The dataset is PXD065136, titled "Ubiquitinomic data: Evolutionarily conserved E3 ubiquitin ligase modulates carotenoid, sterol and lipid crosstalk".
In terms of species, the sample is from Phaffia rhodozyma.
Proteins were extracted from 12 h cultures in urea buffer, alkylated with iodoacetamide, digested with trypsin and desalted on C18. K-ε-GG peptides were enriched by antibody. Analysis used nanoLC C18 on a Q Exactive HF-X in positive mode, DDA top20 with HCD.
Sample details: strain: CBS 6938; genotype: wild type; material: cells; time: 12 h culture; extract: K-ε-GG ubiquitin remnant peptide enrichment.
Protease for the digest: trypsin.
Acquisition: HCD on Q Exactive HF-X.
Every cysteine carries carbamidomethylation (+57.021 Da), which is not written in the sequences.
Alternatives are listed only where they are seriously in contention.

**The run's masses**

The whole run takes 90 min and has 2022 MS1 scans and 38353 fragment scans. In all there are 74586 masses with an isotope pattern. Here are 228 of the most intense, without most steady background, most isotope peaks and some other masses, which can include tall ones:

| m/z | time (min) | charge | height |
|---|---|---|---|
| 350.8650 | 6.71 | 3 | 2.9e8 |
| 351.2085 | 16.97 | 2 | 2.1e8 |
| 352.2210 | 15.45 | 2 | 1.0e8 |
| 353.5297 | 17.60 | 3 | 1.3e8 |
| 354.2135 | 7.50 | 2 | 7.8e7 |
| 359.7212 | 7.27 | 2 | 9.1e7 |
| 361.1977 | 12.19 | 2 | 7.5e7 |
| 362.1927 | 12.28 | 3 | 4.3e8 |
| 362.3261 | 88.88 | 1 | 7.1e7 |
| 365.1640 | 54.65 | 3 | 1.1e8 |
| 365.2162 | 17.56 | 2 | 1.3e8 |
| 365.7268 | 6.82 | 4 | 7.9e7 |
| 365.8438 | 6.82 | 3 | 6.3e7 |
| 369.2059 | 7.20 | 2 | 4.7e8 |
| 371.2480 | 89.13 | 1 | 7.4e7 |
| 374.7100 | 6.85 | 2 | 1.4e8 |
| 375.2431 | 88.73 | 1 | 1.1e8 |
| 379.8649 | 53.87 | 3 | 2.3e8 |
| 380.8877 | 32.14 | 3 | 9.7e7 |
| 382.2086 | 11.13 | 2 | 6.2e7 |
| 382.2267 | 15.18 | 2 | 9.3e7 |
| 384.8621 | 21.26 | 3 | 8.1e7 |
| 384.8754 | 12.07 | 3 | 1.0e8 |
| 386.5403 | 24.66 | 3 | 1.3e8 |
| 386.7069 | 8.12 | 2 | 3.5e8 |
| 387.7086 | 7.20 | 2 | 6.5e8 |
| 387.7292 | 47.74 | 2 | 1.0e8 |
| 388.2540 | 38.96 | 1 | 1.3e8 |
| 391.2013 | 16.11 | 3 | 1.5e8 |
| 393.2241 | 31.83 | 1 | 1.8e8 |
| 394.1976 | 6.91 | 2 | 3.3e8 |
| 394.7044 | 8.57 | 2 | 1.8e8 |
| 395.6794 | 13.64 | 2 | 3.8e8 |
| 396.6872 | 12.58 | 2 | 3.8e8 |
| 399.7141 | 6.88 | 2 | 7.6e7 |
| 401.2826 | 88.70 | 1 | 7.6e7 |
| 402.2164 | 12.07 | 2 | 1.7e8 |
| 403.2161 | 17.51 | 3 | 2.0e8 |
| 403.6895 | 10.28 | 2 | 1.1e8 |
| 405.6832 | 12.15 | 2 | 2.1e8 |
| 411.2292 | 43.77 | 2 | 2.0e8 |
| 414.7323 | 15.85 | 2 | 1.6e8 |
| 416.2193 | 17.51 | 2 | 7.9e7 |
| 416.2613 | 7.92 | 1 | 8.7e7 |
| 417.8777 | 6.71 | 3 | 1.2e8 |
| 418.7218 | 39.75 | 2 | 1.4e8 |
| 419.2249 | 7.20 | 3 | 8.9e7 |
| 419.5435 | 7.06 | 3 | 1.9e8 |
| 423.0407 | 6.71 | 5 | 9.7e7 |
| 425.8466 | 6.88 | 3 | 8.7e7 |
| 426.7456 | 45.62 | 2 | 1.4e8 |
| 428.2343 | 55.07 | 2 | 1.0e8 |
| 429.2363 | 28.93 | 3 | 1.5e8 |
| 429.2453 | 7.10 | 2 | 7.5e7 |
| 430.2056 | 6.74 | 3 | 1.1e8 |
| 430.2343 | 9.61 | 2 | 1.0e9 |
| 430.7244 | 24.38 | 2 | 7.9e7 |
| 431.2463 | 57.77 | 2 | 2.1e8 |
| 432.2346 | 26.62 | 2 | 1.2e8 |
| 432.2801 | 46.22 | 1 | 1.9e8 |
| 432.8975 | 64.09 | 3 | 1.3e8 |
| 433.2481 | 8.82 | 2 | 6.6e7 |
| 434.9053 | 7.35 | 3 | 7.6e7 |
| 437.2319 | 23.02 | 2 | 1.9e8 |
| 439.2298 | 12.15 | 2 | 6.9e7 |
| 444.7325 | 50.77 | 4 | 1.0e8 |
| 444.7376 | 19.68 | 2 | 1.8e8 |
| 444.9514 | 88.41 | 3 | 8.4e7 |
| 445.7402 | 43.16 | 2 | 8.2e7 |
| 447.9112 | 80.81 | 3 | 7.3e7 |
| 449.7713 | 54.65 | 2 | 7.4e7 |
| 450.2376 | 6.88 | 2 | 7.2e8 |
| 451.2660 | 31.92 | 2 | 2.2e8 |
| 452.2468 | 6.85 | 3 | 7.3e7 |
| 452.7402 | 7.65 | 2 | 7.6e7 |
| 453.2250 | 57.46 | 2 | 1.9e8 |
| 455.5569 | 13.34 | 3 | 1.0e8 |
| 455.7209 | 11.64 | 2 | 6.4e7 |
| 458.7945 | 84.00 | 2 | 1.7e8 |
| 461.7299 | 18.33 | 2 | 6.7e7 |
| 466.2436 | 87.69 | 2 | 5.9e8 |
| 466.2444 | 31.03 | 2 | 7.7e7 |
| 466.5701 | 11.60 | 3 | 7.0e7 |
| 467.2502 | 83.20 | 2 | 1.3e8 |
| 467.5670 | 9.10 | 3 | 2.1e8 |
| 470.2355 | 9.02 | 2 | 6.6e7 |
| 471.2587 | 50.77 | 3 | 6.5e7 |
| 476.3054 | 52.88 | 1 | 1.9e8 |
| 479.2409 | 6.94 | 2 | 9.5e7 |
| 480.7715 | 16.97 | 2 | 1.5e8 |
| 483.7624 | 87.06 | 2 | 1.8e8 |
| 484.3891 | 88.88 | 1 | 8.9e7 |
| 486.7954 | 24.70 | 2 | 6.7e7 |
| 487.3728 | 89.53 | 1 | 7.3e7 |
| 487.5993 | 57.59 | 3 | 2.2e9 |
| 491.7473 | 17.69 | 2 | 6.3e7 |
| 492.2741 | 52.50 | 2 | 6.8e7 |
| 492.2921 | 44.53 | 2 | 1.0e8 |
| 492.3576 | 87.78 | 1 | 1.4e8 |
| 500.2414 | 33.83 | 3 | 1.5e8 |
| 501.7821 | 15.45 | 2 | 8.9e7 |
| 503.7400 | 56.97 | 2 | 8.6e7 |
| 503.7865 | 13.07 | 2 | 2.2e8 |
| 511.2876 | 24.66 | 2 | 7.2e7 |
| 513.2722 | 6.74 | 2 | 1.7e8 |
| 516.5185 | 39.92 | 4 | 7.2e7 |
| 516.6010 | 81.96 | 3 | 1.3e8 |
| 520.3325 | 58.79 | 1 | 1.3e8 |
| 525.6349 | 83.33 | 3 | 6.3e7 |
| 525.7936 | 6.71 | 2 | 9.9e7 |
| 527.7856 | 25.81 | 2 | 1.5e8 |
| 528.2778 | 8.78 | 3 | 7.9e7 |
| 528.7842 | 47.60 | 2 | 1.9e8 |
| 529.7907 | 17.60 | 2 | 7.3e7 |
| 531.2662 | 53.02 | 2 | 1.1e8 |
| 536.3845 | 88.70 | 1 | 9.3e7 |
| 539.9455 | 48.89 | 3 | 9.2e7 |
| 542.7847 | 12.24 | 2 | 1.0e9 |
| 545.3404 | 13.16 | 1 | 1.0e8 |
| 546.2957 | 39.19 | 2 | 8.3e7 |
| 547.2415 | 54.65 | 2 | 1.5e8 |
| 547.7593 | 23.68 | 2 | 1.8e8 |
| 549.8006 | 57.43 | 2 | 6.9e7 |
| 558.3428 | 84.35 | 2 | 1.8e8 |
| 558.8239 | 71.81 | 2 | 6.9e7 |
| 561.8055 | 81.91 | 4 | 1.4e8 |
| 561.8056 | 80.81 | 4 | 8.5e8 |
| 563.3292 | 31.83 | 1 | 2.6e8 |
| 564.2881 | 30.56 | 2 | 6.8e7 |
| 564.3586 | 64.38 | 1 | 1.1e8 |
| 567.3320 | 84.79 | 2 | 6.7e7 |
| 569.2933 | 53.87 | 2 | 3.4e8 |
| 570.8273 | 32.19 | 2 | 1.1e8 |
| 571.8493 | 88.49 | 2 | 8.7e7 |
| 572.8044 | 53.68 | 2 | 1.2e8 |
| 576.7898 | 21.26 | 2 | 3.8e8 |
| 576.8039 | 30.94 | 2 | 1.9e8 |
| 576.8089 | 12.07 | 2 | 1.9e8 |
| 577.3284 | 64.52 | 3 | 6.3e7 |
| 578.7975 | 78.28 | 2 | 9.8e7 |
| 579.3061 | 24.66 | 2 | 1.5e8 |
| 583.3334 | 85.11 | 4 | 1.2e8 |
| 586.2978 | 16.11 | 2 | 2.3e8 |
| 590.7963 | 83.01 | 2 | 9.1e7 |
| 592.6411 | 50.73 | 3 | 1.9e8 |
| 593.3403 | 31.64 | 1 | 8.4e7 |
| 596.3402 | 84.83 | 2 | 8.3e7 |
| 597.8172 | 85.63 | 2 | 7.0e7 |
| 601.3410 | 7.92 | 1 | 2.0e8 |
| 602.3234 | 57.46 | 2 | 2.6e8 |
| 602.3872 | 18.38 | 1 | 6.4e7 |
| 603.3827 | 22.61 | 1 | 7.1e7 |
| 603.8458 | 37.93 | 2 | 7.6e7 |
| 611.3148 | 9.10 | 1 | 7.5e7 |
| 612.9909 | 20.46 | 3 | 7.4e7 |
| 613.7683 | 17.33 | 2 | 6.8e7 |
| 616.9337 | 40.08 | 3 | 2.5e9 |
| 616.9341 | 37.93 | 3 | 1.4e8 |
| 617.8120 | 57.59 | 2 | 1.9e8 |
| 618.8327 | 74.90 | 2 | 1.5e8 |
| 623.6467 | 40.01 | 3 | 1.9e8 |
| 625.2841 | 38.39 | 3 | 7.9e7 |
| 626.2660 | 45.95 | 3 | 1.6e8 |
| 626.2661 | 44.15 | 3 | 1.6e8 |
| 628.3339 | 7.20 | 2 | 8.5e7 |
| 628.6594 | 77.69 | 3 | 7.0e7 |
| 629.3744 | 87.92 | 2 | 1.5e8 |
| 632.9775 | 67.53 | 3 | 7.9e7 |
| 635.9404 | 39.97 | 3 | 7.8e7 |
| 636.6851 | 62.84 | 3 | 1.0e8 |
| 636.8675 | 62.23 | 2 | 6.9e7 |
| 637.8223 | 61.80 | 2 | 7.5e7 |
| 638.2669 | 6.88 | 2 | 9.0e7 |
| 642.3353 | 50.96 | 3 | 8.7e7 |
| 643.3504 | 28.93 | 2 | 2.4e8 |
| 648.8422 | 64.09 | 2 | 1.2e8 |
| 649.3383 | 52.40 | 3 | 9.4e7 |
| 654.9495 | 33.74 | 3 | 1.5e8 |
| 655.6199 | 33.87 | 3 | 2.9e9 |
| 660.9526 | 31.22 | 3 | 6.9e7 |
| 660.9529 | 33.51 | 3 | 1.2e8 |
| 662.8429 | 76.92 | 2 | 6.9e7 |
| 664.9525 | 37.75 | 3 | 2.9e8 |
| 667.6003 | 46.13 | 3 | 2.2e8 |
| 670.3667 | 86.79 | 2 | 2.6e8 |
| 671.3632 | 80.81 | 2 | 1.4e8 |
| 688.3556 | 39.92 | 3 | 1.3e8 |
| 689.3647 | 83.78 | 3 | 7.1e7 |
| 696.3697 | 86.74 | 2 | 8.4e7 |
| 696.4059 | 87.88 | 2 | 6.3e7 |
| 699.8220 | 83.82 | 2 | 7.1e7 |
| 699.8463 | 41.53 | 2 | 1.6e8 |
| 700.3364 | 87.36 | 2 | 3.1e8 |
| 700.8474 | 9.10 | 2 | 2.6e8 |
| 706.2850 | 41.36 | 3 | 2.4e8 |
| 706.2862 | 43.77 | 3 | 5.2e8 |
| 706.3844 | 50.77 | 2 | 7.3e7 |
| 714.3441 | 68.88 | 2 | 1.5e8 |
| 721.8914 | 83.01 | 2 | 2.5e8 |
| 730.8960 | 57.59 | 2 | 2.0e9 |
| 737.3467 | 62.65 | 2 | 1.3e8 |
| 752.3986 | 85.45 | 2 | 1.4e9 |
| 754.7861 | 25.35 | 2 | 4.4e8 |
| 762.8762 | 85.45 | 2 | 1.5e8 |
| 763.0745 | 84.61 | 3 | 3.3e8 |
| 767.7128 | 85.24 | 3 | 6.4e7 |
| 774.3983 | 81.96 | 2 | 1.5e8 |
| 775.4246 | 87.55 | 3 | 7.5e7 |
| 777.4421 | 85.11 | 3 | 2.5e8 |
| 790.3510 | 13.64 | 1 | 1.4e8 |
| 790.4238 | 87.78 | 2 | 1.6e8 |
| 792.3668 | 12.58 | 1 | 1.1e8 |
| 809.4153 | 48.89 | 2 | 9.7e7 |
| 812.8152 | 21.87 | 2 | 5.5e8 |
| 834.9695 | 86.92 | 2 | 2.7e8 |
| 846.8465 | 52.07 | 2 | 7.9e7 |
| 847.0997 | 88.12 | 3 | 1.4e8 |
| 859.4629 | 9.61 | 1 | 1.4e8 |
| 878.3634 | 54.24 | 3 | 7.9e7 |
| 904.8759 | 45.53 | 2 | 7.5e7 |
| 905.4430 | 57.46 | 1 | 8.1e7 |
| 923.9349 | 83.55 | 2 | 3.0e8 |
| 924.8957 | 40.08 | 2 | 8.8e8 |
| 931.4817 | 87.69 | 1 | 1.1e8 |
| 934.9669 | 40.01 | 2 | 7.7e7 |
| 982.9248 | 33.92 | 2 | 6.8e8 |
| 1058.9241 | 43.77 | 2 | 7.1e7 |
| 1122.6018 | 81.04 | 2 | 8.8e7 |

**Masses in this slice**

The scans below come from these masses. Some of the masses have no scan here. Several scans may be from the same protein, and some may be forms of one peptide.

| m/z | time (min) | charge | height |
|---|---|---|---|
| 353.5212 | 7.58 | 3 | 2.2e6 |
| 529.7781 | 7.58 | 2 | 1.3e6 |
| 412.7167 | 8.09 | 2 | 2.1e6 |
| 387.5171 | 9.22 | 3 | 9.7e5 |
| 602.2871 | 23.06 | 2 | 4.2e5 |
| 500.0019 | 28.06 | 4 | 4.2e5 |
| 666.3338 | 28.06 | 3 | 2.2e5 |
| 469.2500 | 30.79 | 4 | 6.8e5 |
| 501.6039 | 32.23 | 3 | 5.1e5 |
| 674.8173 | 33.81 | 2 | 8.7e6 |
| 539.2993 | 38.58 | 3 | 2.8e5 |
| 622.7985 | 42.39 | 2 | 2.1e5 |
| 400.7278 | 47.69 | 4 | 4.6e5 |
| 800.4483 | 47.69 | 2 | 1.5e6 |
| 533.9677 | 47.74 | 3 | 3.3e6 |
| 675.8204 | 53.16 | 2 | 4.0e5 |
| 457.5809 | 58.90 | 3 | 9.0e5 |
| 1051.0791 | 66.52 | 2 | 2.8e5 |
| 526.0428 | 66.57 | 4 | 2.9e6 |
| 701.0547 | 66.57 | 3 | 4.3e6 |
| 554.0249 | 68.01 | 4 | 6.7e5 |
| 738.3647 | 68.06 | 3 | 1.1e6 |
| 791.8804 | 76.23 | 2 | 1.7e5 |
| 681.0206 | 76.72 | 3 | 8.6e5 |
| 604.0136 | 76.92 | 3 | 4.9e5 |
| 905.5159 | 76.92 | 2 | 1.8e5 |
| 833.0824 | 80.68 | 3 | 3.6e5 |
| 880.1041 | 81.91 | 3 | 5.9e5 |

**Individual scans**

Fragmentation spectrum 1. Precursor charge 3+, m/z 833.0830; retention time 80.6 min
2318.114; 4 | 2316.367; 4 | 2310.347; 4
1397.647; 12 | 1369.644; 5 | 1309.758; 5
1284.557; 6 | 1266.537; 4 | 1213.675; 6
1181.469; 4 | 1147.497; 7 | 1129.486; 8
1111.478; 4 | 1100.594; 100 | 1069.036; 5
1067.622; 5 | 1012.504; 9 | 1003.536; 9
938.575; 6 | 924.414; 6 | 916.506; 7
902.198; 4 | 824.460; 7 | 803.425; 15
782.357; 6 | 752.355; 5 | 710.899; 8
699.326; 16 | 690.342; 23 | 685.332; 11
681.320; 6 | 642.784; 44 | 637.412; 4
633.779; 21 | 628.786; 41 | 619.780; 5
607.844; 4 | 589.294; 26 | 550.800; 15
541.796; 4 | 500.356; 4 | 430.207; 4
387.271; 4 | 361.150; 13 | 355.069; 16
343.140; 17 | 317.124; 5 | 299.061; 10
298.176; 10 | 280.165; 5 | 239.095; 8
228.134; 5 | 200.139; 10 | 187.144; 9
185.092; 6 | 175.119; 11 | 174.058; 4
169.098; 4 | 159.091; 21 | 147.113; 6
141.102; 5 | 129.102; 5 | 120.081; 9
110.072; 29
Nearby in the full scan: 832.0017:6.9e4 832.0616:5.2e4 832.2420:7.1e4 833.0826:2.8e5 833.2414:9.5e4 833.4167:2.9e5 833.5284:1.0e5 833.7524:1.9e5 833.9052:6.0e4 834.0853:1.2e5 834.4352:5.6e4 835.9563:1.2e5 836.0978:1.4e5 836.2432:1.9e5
Ions assigned: 110.072 imm H, 159.091 imm W, 175.119 y1, 185.092 internal PS, 280.165 internal LPS-18, 298.176 internal LPS, 343.140 b3-18, 361.150 b3, 541.796 y10-18^2, 550.800 y10^2, 589.294 y5, 633.779 b12-18^2, 642.784 b12^2, 690.342 y6, 699.326 b13^2, 782.357 b15-18^2, 803.425 y7, 916.506 y8, 1003.536 y9, 1012.504 y19^2, 1100.594 y10, 1129.486 b11-18, 1147.497 b11, 1213.675 y11, 1266.537 b12-18, 1284.557 b12, 1369.644 a13, 1397.647 b13
Leading candidate: SSWLSSHTSSSHLPSLLTPSTER (prob. 0.99)
Protein: Thioredoxin binding protein TBP-2/VDUP1 (A0A0F7SMM4, Phaffia rhodozyma)

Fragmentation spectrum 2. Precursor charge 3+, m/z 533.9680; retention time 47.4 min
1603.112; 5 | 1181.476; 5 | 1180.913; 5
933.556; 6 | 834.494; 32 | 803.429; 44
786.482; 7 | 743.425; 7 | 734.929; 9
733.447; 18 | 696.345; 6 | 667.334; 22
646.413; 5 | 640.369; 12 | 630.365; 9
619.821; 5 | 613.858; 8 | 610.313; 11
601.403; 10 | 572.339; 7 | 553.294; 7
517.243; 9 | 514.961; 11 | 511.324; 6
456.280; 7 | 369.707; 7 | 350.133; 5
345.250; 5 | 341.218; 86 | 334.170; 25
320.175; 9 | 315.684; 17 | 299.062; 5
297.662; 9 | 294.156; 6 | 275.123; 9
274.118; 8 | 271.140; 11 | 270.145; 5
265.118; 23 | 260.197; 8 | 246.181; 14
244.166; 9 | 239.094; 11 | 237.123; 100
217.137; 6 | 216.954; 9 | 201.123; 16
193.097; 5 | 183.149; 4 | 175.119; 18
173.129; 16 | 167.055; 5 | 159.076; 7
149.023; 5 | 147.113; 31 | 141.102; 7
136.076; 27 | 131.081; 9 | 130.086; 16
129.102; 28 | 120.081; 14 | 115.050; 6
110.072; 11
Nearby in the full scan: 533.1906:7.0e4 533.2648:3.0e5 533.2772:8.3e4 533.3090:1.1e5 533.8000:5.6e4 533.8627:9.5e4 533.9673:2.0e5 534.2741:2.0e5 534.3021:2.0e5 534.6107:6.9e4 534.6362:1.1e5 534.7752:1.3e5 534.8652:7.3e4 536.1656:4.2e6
Ions assigned: 110.072 imm H, 129.102 y1-18, 130.086 y1-17, 147.113 y1, 173.129 y3^2, 246.181 y2, 294.156 internal GVH, 334.170 b5^2, 345.250 y3, 613.858 y12^2, 646.413 y6, 667.334 b5, 733.447 y7, 734.929 y13^2, 834.494 y8, 933.556 y9
Leading candidate: MK(+114.04)GVHVTSISTVVK (prob. 0.99)
Protein: Thioredoxin binding protein TBP-2/VDUP1 (A0A0F7SMM4, Phaffia rhodozyma)

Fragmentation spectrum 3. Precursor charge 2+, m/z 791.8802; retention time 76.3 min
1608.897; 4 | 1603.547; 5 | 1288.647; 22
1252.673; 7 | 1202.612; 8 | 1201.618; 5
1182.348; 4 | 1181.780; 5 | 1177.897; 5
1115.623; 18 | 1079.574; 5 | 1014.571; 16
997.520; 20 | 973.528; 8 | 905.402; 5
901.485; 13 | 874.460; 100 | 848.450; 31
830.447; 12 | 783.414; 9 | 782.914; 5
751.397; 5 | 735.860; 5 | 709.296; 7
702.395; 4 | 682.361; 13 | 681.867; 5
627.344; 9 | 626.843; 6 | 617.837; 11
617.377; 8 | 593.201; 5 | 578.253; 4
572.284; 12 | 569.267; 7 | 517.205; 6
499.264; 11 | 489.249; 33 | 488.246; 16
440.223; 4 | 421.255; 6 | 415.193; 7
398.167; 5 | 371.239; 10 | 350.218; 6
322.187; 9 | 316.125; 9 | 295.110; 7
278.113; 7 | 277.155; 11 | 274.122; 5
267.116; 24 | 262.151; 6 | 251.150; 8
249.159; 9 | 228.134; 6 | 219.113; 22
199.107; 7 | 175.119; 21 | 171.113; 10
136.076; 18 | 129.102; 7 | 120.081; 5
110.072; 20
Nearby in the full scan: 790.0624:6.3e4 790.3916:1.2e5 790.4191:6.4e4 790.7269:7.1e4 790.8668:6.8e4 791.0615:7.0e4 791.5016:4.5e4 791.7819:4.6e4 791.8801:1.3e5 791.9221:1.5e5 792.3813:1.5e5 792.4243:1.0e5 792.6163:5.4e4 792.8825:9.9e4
Ions assigned: nothing assigned
Leading candidate: unidentified

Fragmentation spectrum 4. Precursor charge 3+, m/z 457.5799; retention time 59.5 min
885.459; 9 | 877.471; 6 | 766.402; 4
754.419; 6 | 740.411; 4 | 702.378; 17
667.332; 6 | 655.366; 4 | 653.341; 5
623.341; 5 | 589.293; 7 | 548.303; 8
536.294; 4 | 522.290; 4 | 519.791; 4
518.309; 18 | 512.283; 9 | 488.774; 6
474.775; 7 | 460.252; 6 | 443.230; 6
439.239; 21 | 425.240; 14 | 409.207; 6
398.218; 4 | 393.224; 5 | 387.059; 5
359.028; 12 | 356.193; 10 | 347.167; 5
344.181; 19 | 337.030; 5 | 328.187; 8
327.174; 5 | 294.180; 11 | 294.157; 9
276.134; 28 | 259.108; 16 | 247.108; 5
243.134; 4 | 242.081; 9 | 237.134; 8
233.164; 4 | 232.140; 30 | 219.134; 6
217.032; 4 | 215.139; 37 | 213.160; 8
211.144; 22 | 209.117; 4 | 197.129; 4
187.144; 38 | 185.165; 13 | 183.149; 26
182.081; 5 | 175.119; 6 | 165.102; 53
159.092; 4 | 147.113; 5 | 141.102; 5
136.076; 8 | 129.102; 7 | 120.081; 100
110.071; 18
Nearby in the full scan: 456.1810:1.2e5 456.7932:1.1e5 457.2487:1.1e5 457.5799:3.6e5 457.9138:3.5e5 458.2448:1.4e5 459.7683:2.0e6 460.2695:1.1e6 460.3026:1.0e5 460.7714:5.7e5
Ions assigned: 110.071 imm H, 120.081 imm F, 219.134 y2, 259.108 b2-17, 276.134 b2, 294.157 internal GVH, 356.193 y3, 393.224 internal GVHV, 443.230 y7^2, 512.283 y5, 536.294 internal K(+114.04)GVH, 548.303 y9^2, 740.411 internal PLMK(+114.04)GV, 754.419 y6, 885.459 y7
Leading candidate: FQPLMK(+114.04)GVHVT (prob. 0.99)
Protein: Thioredoxin binding protein TBP-2/VDUP1 (A0A0F7SMM4, Phaffia rhodozyma)

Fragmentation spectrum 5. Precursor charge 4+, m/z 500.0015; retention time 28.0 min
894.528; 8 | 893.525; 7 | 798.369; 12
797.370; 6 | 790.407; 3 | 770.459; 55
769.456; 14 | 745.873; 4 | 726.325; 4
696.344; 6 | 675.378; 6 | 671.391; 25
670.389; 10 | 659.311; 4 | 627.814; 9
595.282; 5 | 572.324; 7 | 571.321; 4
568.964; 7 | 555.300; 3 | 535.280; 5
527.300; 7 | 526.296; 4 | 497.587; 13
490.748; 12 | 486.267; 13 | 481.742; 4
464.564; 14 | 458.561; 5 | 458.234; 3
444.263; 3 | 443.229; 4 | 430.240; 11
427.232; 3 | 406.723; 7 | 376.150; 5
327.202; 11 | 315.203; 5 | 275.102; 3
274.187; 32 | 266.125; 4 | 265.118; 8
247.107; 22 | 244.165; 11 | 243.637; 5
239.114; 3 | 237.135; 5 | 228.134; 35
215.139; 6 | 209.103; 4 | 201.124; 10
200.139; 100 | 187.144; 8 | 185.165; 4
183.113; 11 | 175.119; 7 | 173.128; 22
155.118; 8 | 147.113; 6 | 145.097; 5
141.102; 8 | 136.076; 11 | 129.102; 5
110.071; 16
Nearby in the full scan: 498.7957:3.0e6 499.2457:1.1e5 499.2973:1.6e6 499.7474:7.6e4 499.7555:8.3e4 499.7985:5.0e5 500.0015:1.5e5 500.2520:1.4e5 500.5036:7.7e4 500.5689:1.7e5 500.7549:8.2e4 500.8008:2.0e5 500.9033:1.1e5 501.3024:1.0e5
Ions assigned: 110.071 imm H, 136.076 imm Y, 175.119 y1, 243.637 y4^2, 265.118 a2, 274.187 y2, 275.102 b2-18, 376.150 b3-18, 458.234 internal TK(+114.04)N, 464.564 y11^3, 486.267 y4, 497.587 y12^3, 535.280 y13^3, 568.964 y14^3, 627.814 y10^2, 696.344 y11^2, 745.873 y12^2
Leading candidate: EYTLVHTK(+114.04)NSSHPDVR (prob. 0.99)
Protein: Thioredoxin binding protein TBP-2/VDUP1 (A0A0F7SMM4, Phaffia rhodozyma)

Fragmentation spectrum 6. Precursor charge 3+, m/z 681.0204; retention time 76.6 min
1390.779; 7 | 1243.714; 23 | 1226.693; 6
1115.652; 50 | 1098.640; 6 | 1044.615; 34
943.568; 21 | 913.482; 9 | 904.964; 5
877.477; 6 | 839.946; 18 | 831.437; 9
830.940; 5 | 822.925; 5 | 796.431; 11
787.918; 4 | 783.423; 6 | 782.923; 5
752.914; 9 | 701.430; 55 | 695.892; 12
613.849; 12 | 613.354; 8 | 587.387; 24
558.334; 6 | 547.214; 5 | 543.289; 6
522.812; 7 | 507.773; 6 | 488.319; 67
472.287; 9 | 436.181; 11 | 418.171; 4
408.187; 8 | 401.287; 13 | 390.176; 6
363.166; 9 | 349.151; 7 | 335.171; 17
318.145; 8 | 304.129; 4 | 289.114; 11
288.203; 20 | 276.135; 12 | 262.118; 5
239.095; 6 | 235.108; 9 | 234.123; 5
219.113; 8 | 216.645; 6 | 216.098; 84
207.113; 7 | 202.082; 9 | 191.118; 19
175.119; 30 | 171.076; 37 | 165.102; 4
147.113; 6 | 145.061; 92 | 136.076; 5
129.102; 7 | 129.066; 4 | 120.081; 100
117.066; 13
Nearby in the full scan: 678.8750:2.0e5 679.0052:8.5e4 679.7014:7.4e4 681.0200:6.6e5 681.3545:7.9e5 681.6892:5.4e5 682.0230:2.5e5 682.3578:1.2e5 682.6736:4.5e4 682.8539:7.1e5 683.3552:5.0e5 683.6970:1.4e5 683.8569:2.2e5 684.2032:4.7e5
Ions assigned: 117.066 a2, 120.081 imm F, 129.066 internal GA, 145.061 b2, 175.119 y1, 191.118 internal AF-28, 202.082 internal SN, 207.113 internal FS-28, 216.098 b3, 219.113 internal AF, 234.123 internal NF-28, 235.108 internal FS, 262.118 internal NF, 276.135 internal FQ, 288.203 y2, 289.114 internal SSN, 335.171 a4, 349.151 internal SNF, 363.166 b4, 390.176 internal NFQ, 401.287 y3, 436.181 internal FSSN, 472.287 y7^2, 488.319 y4, 522.812 y8^2, 543.289 internal QATK(+114.04), 558.334 y9^2, 587.387 y5, 613.354 y10-18^2, 613.849 y10-17^2, 695.892 y11^2, 701.430 y6, 752.914 y12^2, 787.918 y13-17^2, 796.431 y13^2, 830.940 y14-18^2, 831.437 y14-17^2, 839.946 y14^2, 904.964 y15-17^2, 913.482 y15^2, 943.568 y7, 1044.615 y8, 1115.652 y9, 1226.693 y10-17, 1243.714 y10, 1390.779 y11
Leading candidate: SGAFSSNFQATK(+114.04)NVSLLR (prob. 0.99)
Protein: Thioredoxin binding protein TBP-2/VDUP1 (A0A0F7SMM4, Phaffia rhodozyma)

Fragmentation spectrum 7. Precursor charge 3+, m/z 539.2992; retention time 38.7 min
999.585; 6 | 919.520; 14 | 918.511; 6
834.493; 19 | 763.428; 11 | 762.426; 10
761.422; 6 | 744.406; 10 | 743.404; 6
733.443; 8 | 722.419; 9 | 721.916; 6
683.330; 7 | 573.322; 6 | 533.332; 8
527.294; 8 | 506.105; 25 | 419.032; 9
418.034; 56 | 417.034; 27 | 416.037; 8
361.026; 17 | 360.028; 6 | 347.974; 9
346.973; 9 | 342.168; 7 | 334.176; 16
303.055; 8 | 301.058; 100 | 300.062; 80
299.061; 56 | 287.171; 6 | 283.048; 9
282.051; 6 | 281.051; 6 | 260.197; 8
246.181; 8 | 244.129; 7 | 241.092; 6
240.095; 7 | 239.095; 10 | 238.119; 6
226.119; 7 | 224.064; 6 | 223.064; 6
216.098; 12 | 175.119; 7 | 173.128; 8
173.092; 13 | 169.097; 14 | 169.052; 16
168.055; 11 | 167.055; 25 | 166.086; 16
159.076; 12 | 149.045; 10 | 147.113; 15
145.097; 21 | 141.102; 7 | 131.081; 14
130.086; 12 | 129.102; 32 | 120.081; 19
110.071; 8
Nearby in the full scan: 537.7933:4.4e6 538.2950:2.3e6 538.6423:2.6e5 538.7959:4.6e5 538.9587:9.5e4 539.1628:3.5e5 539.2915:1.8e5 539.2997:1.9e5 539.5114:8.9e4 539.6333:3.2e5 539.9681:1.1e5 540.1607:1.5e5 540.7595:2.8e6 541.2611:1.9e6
Relative to scan 2, this peptide measures about 15.99 Da heavier. Shared peaks include scan 2's y1, y2, y3^2, y7 and y8. Shifted by that mass, divided by the ion's charge: scan 2's b5 to 683.330, b5^2 to 342.168.
Ions assigned: 110.071 imm H, 129.102 y1-18, 130.086 y1-17, 147.113 y1, 173.128 y3^2, 246.181 y2, 342.168 b5^2, 533.332 y5, 683.330 b5, 733.443 y7, 834.493 y8
Leading candidate: M(+15.99)K(+114.04)GVHVTSISTVVK (prob. 0.80)
Protein: Thioredoxin binding protein TBP-2/VDUP1 (A0A0F7SMM4, Phaffia rhodozyma), if the peptide is right

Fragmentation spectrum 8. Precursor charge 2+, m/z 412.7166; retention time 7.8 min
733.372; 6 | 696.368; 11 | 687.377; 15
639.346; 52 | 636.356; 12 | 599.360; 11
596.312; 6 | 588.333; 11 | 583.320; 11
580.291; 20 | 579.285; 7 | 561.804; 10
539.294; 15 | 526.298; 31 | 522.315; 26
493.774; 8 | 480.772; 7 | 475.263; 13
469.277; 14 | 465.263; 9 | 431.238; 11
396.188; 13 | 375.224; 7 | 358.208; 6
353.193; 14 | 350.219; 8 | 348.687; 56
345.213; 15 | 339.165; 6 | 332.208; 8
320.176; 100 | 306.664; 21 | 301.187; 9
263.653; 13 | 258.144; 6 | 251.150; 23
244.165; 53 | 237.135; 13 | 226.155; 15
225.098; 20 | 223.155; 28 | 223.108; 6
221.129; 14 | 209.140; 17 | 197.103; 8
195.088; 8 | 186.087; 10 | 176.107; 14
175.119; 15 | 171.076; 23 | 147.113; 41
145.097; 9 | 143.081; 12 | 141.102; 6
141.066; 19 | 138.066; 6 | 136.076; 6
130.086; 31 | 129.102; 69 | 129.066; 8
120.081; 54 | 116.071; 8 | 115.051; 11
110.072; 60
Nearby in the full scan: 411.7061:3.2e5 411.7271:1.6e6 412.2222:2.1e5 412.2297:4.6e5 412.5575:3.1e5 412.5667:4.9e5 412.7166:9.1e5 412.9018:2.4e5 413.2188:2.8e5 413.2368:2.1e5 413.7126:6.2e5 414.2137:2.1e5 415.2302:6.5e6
Ions assigned: nothing assigned
Leading candidate: no reliable match

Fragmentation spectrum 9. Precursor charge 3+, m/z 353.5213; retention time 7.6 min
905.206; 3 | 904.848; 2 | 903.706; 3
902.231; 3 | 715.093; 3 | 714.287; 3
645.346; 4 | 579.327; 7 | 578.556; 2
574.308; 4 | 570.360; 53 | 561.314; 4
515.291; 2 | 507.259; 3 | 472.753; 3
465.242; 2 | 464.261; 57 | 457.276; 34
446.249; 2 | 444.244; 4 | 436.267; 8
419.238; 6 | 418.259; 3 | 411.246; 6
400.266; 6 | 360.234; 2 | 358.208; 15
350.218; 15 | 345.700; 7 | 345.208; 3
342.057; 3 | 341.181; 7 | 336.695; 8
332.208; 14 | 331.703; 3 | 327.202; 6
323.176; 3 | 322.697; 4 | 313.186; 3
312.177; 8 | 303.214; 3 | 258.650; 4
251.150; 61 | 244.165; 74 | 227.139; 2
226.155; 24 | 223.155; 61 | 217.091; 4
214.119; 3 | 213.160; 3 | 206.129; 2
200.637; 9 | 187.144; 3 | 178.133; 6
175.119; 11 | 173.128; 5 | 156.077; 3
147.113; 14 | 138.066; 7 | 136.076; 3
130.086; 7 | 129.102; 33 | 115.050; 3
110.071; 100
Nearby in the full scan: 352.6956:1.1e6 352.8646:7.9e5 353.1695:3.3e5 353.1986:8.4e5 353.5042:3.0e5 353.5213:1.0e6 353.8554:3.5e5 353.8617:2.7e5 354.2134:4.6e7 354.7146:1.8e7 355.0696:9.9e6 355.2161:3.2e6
Ions assigned: 110.071 imm H, 136.076 imm Y, 175.119 y1, 206.129 y3^2, 312.177 y2, 323.176 y5^2, 411.246 y3, 444.244 y6^2, 472.753 y7^2, 574.308 y4, 645.346 y5
Leading candidate: NGK(+114.04)AYVHR (prob. 0.99)
Protein: Thioredoxin binding protein TBP-2/VDUP1 (A0A0F7SMM4, Phaffia rhodozyma)

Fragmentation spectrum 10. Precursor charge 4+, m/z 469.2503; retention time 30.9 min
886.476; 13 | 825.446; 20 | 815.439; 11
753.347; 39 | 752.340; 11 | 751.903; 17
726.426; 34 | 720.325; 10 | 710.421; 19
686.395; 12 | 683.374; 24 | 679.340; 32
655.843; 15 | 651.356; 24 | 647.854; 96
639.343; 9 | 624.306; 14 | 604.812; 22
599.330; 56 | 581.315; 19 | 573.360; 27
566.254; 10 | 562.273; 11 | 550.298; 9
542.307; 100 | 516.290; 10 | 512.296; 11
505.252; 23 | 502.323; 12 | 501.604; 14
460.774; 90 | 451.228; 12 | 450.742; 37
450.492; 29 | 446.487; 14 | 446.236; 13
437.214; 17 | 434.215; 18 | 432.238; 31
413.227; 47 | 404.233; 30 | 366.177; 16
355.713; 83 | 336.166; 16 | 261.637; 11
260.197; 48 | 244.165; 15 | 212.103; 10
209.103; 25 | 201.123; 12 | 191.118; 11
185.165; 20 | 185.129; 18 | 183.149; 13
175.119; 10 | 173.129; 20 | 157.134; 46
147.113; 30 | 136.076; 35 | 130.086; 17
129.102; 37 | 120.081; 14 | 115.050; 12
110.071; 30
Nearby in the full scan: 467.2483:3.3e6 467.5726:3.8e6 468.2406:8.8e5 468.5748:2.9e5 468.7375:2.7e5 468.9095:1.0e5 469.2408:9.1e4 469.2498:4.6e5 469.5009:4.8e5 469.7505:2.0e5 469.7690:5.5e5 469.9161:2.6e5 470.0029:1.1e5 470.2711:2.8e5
Ions assigned: 110.071 imm H, 136.076 imm Y, 175.119 y1, 404.233 y7^2, 432.238 y11^3, 460.774 y8^2, 501.604 y13^3, 542.307 y9^2, 562.273 b4-18, 599.330 y10^2, 639.343 y11-17^2, 647.854 y11^2, 651.356 y6, 683.374 y12^2, 751.903 y13^2
Leading candidate: EK(+114.04)HAPNYIRPPNAPR (prob. 0.99)
Protein: Thioredoxin binding protein TBP-2/VDUP1 (A0A0F7SMM4, Phaffia rhodozyma)
Looks chimeric with: IDHAIELK (2+, m/z 469.77): 147.113 y1, 260.197 y2, 366.177 b3, 437.214 b4, 502.323 y4, 550.298 b5, 573.360 y5, 679.340 b6, 710.421 y6, 825.446 y7

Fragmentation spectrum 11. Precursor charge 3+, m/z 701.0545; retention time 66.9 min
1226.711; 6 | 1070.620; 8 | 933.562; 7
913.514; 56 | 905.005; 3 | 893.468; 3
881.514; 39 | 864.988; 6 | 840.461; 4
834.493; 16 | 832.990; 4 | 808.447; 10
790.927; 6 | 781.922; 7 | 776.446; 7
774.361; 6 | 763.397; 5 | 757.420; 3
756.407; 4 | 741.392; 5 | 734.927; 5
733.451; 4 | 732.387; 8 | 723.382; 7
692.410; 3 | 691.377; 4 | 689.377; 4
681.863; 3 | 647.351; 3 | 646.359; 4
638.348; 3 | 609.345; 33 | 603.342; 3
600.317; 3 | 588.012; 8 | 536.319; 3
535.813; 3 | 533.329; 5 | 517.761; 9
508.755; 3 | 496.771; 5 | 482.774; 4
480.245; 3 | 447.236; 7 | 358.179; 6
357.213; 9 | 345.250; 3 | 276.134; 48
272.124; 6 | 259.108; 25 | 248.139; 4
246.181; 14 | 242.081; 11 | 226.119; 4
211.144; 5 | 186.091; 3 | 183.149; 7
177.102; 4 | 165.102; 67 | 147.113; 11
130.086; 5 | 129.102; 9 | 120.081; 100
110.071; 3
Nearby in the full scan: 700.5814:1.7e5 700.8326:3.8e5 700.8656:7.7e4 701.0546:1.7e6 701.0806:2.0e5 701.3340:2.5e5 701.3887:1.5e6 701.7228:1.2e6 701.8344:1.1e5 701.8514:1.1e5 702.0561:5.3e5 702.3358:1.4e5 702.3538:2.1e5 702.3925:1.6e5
Relative to scan 2, the neutral mass is about 501.26 Da heavier. The peaks in common include that scan's y1, y2, y3, y7, y8, y9 and y13^2.
Ions assigned: 110.071 imm H, 120.081 imm F, 129.102 y1-18, 130.086 y1-17, 147.113 y1, 183.149 internal PL-28, 211.144 internal PL, 226.119 internal QP, 246.181 y2, 248.139 a2, 259.108 b2-17, 276.134 b2, 345.250 y3, 358.179 internal PLM(+15.99), 533.329 y5, 535.813 y10^2, 536.319 y10^2 isotope, 600.317 internal PLM(+15.99)K(+114.04), 609.345 y16^3, 733.451 y7, 734.927 y13^2, 756.407 internal PLM(+15.99)K(+114.04)GV, 776.446 y14-64^2, 808.447 y14^2, 832.990 y15-64^2, 834.493 y8, 864.988 y15^2, 881.514 y16-64^2, 905.005 y16-17^2, 913.514 y16^2, 933.562 y9, 1070.620 y10, 1226.711 y12
Leading candidate: FQPLM(+15.99)K(+114.04)GVHVTSISTVVK (prob. 0.99)
Protein: Thioredoxin binding protein TBP-2/VDUP1 (A0A0F7SMM4, Phaffia rhodozyma)

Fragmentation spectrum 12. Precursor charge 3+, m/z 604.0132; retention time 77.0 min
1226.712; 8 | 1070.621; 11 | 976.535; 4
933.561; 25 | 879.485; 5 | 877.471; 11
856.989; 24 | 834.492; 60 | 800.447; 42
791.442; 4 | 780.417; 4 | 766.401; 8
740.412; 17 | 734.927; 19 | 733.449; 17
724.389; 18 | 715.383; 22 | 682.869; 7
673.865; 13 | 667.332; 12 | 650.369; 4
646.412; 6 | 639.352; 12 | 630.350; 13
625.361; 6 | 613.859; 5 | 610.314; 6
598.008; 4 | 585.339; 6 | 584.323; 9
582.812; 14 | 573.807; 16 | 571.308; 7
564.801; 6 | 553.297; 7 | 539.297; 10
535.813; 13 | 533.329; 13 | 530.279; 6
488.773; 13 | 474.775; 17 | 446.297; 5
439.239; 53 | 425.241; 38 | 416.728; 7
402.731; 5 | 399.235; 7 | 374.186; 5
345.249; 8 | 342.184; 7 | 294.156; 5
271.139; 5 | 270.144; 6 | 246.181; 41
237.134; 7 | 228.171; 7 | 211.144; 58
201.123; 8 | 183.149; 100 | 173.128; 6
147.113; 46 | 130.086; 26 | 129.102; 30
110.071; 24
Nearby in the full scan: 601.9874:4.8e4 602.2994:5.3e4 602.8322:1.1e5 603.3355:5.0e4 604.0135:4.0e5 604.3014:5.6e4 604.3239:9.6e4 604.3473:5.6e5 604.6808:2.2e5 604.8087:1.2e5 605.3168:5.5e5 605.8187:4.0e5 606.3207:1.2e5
Against scan 2, this peptide measures about 210.14 Da heavier. Recurring here: that scan's y3, y3^2, y6, y7, y8, y9, y12^2 and y13^2. Shifted by that mass, divided by the ion's charge: that scan's b5 to 877.471 (b7 here), b5^2 to 439.239 (b7^2 here).
Ions assigned: 110.071 imm H, 129.102 y1-18, 130.086 y1-17, 147.113 y1, 173.128 y3^2, 183.149 a2, 201.123 internal VT, 211.144 b2, 228.171 y2-18, 237.134 internal VH, 246.181 y2, 294.156 internal GVH, 342.184 b3, 345.249 y3, 374.186 internal MK(+114.04), 399.235 internal K(+114.04)GV, 439.239 b7^2, 446.297 y4, 488.773 b8^2, 530.279 internal MK(+114.04)GV, 533.329 y5, 535.813 y10^2, 539.297 b9^2, 573.807 b10-18^2, 582.812 b10^2, 584.323 b4, 598.008 parent-18^3, 613.859 y12^2, 630.350 b11-18^2, 639.352 b11^2, 646.412 y6, 673.865 b12-18^2, 682.869 b12^2, 724.389 b13-18^2, 733.449 y7, 734.927 y13^2, 740.412 b6, 791.442 y14-18^2, 800.447 y14^2, 834.492 y8, 856.989 y15^2, 877.471 b7, 933.561 y9, 976.535 b8, 1070.621 y10, 1226.712 y12
Leading candidate: PLMK(+114.04)GVHVTSISTVVK (prob. 0.99)
Protein: Thioredoxin binding protein TBP-2/VDUP1 (A0A0F7SMM4, Phaffia rhodozyma)

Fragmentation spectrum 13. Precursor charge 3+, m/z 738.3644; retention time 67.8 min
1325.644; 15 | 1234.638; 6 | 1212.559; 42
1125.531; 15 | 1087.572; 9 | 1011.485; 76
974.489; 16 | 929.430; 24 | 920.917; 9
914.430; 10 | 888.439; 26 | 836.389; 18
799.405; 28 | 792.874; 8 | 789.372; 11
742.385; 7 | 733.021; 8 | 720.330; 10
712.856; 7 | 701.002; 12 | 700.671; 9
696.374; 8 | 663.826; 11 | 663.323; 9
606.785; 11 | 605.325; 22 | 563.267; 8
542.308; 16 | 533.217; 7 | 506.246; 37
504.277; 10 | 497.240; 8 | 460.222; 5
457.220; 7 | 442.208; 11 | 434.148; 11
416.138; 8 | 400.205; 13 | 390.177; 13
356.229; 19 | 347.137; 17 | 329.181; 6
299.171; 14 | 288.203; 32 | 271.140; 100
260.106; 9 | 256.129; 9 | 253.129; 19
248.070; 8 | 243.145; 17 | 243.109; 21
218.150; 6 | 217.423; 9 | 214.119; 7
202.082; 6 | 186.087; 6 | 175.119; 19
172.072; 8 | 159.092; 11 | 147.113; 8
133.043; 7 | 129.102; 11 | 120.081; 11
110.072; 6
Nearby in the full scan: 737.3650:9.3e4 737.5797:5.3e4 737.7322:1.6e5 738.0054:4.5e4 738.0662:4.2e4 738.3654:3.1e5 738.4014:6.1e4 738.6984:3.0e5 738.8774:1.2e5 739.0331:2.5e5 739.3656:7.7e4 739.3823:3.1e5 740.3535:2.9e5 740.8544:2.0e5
Ions assigned: 110.072 imm H, 133.043 imm C(cam), 159.092 imm W, 175.119 y1, 202.082 internal SN, 248.070 internal SC, 260.106 internal CV, 288.203 y2, 347.137 internal SCV, 356.229 b2, 400.205 y7^2, 416.138 internal WSC-18, 434.148 internal WSC, 460.222 internal SCVI, 497.240 y9-18^2, 504.277 y4, 506.246 y9^2, 533.217 internal WSCV, 542.308 b3, 563.267 y10^2, 605.325 y5, 606.785 y11^2, 663.323 y12^2, 663.826 y12^2 isotope, 700.671 y17^3, 701.002 y17^3 isotope, 712.856 y13^2, 742.385 y6, 789.372 b5, 792.874 y14^2, 799.405 y7, 836.389 y15^2, 888.439 b6, 914.430 y8, 920.917 y16-17^2, 929.430 y16^2, 1011.485 y9, 1125.531 y10, 1212.559 y11, 1325.644 y12
Leading candidate: IK(+114.04)WSCVISNPDGHTSELR (prob. 0.99)
Protein: Thioredoxin binding protein TBP-2/VDUP1 (A0A0F7SMM4, Phaffia rhodozyma)

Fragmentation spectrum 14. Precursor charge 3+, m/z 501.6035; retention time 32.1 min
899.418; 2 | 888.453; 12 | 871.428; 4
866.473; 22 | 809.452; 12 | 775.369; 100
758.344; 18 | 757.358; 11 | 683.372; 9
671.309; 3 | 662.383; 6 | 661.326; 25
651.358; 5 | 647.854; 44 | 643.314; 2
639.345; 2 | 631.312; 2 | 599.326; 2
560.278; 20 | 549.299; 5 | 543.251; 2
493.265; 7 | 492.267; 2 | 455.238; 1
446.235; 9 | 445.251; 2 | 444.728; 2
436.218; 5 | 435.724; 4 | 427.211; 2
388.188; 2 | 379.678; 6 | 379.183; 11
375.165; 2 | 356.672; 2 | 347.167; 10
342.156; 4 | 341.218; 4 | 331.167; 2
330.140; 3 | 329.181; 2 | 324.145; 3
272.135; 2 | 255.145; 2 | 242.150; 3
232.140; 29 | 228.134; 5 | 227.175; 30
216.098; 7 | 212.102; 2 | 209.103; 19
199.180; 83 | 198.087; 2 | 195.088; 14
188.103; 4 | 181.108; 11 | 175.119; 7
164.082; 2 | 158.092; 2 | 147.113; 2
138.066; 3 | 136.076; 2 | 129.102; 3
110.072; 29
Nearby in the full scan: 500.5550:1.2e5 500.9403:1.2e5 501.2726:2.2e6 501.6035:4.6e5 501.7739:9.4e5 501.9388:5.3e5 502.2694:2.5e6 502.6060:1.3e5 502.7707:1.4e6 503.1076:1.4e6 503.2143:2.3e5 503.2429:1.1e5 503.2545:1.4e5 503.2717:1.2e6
Relative to scan 10, this peptide measures about 371.18 Da lighter. Shared peaks include scan 10's y1, y6, y10^2, y11^2 and y12^2.
Ions assigned: 110.072 imm H, 136.076 imm Y, 158.092 y1-17, 175.119 y1, 181.108 a2, 209.103 b2, 255.145 y2-17, 375.165 internal PNY, 599.326 y10^2, 639.345 y11-17^2, 647.854 y11^2, 651.358 y6, 683.372 y12^2
Leading candidate: HAPNYIRPPNAPR (prob. 0.80)
Protein: Thioredoxin binding protein TBP-2/VDUP1 (A0A0F7SMM4, Phaffia rhodozyma), if the peptide is right
Looks chimeric with: LLNTNVDGR (2+, m/z 501.27): 227.175 b2, 232.140 y2, 341.218 b3, 347.167 y3, 446.235 y4, 560.278 y5, 661.326 y6, 775.369 y7, 888.453 y8

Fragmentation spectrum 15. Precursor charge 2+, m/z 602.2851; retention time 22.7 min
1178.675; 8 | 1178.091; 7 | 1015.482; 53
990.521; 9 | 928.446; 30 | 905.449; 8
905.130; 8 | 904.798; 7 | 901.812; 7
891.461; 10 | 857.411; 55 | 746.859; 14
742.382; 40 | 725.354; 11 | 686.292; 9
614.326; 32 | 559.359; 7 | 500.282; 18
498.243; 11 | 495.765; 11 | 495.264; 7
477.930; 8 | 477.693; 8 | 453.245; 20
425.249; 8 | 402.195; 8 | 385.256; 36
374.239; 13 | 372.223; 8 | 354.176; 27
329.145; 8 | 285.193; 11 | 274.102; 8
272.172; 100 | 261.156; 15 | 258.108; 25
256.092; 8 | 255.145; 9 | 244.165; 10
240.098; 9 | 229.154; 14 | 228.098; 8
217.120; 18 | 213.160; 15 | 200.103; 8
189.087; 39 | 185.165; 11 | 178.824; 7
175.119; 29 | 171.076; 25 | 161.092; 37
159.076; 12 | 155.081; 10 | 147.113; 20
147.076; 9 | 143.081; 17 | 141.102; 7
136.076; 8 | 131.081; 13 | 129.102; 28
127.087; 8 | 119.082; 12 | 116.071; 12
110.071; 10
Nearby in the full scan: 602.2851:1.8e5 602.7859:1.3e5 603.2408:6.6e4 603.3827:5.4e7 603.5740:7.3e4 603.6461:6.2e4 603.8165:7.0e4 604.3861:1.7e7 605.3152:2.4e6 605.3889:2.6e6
Ions assigned: 131.081 internal SA-28, 159.076 internal SA, 161.092 a2, 171.076 b2-18, 175.119 y1, 189.087 b2, 255.145 y2-17, 256.092 internal SAD-18, 258.108 b3-18, 272.172 y2, 274.102 internal SAD, 329.145 b4-18, 385.256 y3, 500.282 y4, 614.326 y5, 725.354 y6-17, 742.382 y6, 857.411 y7, 928.446 y8, 1015.482 y9
Leading candidate: TSSADQNDIPR (prob. 0.99)
Protein: Thioredoxin binding protein TBP-2/VDUP1 (A0A0F7SMM4, Phaffia rhodozyma)

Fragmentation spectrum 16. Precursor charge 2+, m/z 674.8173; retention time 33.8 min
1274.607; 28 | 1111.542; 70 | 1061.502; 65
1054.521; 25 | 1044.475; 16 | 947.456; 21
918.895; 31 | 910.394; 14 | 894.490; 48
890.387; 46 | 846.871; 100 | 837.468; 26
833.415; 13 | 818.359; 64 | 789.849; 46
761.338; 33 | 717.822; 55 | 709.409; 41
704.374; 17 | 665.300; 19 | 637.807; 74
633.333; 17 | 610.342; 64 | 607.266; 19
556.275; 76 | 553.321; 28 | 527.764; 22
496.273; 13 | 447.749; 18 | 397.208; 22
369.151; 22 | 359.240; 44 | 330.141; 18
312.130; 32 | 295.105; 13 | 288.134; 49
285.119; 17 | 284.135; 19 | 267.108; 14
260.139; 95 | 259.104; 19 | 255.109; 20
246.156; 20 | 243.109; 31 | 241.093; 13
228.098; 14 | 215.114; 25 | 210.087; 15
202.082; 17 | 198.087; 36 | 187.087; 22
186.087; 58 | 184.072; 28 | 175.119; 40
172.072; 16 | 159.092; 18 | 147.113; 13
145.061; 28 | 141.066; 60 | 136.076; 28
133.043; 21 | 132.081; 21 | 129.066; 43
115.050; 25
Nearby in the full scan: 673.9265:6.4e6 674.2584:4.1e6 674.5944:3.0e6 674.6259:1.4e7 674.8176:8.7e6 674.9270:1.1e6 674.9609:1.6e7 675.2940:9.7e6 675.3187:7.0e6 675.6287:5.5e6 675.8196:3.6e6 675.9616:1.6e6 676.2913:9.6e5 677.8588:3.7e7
Ions assigned: 136.076 imm Y, 147.113 y1, 159.092 imm W, 260.139 a2, 288.134 b2, 397.208 y3, 496.273 y4, 633.333 y5, 704.374 y6, 833.415 y7, 947.456 y8, 1044.475 y9-17, 1061.502 y9
Leading candidate: TWNNEAHVSYK (prob. 0.99)
Protein: Thioredoxin binding protein TBP-2/VDUP1 (A0A0F7SMM4, Phaffia rhodozyma)

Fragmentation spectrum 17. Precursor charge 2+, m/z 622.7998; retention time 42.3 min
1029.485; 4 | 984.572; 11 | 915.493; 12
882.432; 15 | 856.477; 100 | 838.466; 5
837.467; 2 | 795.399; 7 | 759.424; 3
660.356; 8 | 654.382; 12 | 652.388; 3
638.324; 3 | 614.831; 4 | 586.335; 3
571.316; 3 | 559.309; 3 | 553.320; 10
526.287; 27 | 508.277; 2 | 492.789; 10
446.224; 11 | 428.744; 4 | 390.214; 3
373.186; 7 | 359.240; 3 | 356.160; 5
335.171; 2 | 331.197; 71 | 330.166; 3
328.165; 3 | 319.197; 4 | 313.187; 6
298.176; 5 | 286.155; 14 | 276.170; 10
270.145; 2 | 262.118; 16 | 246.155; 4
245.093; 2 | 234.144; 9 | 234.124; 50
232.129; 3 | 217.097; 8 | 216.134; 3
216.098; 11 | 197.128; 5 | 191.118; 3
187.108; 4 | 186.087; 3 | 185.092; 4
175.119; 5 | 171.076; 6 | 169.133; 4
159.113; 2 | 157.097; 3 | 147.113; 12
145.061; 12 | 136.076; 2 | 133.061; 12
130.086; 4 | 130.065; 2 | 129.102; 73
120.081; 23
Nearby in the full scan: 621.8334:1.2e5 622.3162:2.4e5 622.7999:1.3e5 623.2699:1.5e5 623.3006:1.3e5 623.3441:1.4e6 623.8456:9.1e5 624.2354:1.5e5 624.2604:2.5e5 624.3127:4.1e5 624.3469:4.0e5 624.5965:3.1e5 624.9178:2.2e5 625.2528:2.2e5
Against scan 6, this peptide measures about 796.45 Da lighter. The peaks in common include scan 6's b2 and b3. Moved by the same mass: that scan's y7 to 147.113 (y1 here), y9 to 319.197 (y3 here).
Ions assigned: 120.081 imm F, 129.102 y1-18, 130.086 y1-17, 145.061 b2, 147.113 y1, 216.098 b3, 319.197 y3, 795.399 y7, 882.432 y8
Leading candidate: SGAFSSNFQATK (prob. 0.90)
Protein: Thioredoxin binding protein TBP-2/VDUP1 (A0A0F7SMM4, Phaffia rhodozyma)
Looks chimeric with: NFKPVTIDPSK (2+, m/z 623.34): 234.144 y2, 262.118 b2, 331.197 y3, 390.214 b3, 446.224 y4, 559.309 y5, 586.335 b5, 660.356 y6, 759.424 y7, 856.477 y8, 915.493 b8, 984.572 y9

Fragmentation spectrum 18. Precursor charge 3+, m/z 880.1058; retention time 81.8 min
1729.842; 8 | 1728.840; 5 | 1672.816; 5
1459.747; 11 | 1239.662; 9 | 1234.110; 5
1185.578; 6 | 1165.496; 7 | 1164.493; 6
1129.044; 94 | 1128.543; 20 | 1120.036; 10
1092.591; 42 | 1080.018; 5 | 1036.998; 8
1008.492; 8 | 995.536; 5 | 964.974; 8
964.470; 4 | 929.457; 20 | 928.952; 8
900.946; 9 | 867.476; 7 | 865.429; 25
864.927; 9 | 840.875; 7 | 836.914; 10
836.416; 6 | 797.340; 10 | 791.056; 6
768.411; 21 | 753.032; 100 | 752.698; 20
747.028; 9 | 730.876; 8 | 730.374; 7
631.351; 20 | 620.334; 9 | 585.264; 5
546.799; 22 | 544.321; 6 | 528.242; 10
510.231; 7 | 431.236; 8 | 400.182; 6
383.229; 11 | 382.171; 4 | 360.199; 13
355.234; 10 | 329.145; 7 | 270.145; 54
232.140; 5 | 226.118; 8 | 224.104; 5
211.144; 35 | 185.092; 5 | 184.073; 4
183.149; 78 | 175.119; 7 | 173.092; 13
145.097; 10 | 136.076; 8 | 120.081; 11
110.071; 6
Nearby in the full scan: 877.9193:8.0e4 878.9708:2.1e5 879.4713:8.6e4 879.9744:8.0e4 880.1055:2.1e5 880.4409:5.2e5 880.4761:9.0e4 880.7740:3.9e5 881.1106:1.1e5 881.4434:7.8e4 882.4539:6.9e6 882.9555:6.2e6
Ions assigned: 110.071 imm H, 120.081 imm F, 136.076 imm Y, 145.097 a2, 173.092 b2, 175.119 y1, 226.118 internal AGP, 232.140 y2, 270.145 b3, 329.145 internal PSGS, 355.234 a4, 360.199 y4, 383.229 b4, 400.182 internal PSGSA, 431.236 y5, 544.321 y6, 546.799 y11^2, 620.334 y12^2, 631.351 y7, 730.374 y14^2, 730.876 y14^2 isotope, 768.411 y8, 836.416 y16^2, 836.914 y16^2 isotope, 864.927 y17^2, 867.476 y9, 928.952 y19^2, 964.470 y20^2, 964.974 y20^2 isotope, 995.536 y10, 1080.018 y23^2, 1092.591 y11, 1120.036 y24-17^2, 1128.543 y24^2, 1239.662 y12, 1459.747 y14, 1728.840 y17, 1729.842 y17 isotope
Leading candidate: TAPIPSGSAGAGPDGYFPQVHSLAGAGR (prob. 0.99)
Protein: Thioredoxin binding protein TBP-2/VDUP1 (A0A0F7SMM4, Phaffia rhodozyma)

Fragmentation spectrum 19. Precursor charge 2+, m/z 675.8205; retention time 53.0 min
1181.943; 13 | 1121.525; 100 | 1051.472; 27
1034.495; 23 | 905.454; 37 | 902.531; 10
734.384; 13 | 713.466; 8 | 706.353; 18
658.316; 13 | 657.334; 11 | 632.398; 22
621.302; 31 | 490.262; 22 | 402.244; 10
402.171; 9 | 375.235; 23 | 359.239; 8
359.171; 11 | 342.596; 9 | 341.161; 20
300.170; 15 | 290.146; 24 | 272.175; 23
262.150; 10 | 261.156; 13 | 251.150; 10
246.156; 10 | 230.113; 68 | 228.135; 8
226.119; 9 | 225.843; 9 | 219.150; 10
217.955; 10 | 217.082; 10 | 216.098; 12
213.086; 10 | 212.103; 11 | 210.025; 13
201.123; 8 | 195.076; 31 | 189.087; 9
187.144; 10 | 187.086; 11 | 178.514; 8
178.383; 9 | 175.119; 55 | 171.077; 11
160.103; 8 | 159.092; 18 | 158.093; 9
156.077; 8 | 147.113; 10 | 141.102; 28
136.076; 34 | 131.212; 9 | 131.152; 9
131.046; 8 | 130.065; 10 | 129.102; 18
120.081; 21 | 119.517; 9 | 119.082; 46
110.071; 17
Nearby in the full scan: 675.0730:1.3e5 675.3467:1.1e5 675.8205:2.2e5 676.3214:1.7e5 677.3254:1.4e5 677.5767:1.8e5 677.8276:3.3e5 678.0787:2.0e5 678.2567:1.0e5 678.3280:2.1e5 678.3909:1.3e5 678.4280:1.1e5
Ions assigned: 158.093 y1-17, 175.119 y1, 212.103 b2-18, 213.086 b2-17, 230.113 b2, 262.150 y2, 375.235 y3, 490.262 y4, 621.302 y5, 734.384 y6, 905.454 y8, 1034.495 y9, 1121.525 y10
Leading candidate: TQSEGNLMDISR (prob. 0.99)
Protein: Thioredoxin binding protein TBP-2/VDUP1 (A0A0F7SMM4, Phaffia rhodozyma)

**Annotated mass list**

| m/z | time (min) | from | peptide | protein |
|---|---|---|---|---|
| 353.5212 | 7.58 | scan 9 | NGK(+114.04)AYVHR | Thioredoxin binding protein TBP-2/VDUP1 (A0A0F7SMM4) |
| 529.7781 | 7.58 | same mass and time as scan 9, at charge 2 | NGK(+114.04)AYVHR | Thioredoxin binding protein TBP-2/VDUP1 (A0A0F7SMM4) |
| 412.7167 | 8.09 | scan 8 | no label | - |
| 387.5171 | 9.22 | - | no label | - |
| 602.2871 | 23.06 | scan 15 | TSSADQNDIPR | Thioredoxin binding protein TBP-2/VDUP1 (A0A0F7SMM4) |
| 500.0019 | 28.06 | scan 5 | EYTLVHTK(+114.04)NSSHPDVR | Thioredoxin binding protein TBP-2/VDUP1 (A0A0F7SMM4) |
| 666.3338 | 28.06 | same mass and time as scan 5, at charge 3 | EYTLVHTK(+114.04)NSSHPDVR | Thioredoxin binding protein TBP-2/VDUP1 (A0A0F7SMM4) |
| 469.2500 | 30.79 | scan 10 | EK(+114.04)HAPNYIRPPNAPR | Thioredoxin binding protein TBP-2/VDUP1 (A0A0F7SMM4) |
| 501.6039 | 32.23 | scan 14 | HAPNYIRPPNAPR (uncertain) | Thioredoxin binding protein TBP-2/VDUP1 (A0A0F7SMM4), if the peptide is right |
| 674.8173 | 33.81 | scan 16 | TWNNEAHVSYK | Thioredoxin binding protein TBP-2/VDUP1 (A0A0F7SMM4) |
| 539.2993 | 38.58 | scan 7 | M(+15.99)K(+114.04)GVHVTSISTVVK (uncertain) | Thioredoxin binding protein TBP-2/VDUP1 (A0A0F7SMM4), if the peptide is right |
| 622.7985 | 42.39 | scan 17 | SGAFSSNFQATK | Thioredoxin binding protein TBP-2/VDUP1 (A0A0F7SMM4) |
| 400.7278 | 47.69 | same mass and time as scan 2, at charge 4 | MK(+114.04)GVHVTSISTVVK | Thioredoxin binding protein TBP-2/VDUP1 (A0A0F7SMM4) |
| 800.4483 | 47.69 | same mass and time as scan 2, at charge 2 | MK(+114.04)GVHVTSISTVVK | Thioredoxin binding protein TBP-2/VDUP1 (A0A0F7SMM4) |
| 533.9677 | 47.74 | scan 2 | MK(+114.04)GVHVTSISTVVK | Thioredoxin binding protein TBP-2/VDUP1 (A0A0F7SMM4) |
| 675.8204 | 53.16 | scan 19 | TQSEGNLMDISR | Thioredoxin binding protein TBP-2/VDUP1 (A0A0F7SMM4) |
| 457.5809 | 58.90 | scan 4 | FQPLMK(+114.04)GVHVT | Thioredoxin binding protein TBP-2/VDUP1 (A0A0F7SMM4) |
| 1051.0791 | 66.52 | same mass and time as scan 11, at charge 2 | FQPLM(+15.99)K(+114.04)GVHVTSISTVVK | Thioredoxin binding protein TBP-2/VDUP1 (A0A0F7SMM4) |
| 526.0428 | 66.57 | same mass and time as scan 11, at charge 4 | FQPLM(+15.99)K(+114.04)GVHVTSISTVVK | Thioredoxin binding protein TBP-2/VDUP1 (A0A0F7SMM4) |
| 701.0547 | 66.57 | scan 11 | FQPLM(+15.99)K(+114.04)GVHVTSISTVVK | Thioredoxin binding protein TBP-2/VDUP1 (A0A0F7SMM4) |
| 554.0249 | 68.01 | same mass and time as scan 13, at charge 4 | IK(+114.04)WSCVISNPDGHTSELR | Thioredoxin binding protein TBP-2/VDUP1 (A0A0F7SMM4) |
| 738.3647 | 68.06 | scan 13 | IK(+114.04)WSCVISNPDGHTSELR | Thioredoxin binding protein TBP-2/VDUP1 (A0A0F7SMM4) |
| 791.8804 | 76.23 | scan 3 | no label | - |
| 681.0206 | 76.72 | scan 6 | SGAFSSNFQATK(+114.04)NVSLLR | Thioredoxin binding protein TBP-2/VDUP1 (A0A0F7SMM4) |
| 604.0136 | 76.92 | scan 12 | PLMK(+114.04)GVHVTSISTVVK | Thioredoxin binding protein TBP-2/VDUP1 (A0A0F7SMM4) |
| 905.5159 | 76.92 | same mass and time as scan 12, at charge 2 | PLMK(+114.04)GVHVTSISTVVK | Thioredoxin binding protein TBP-2/VDUP1 (A0A0F7SMM4) |
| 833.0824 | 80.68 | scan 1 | SSWLSSHTSSSHLPSLLTPSTER | Thioredoxin binding protein TBP-2/VDUP1 (A0A0F7SMM4) |
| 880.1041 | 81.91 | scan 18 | TAPIPSGSAGAGPDGYFPQVHSLAGAGR | Thioredoxin binding protein TBP-2/VDUP1 (A0A0F7SMM4) |

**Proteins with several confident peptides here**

- Scans 1, 2, 4, 5, 6, 9, 10, 11, 12, 13, 15, 16, 17, 18 and 19: 15 peptides of Thioredoxin binding protein TBP-2/VDUP1 (A0A0F7SMM4, Phaffia rhodozyma). These scans cover residues 4-26, 240-250, 258-275, 321-354, 365-387, 412-450, 529-546 and 923-934 of its 1070 residues. Scans 7 and 14 may belong here too.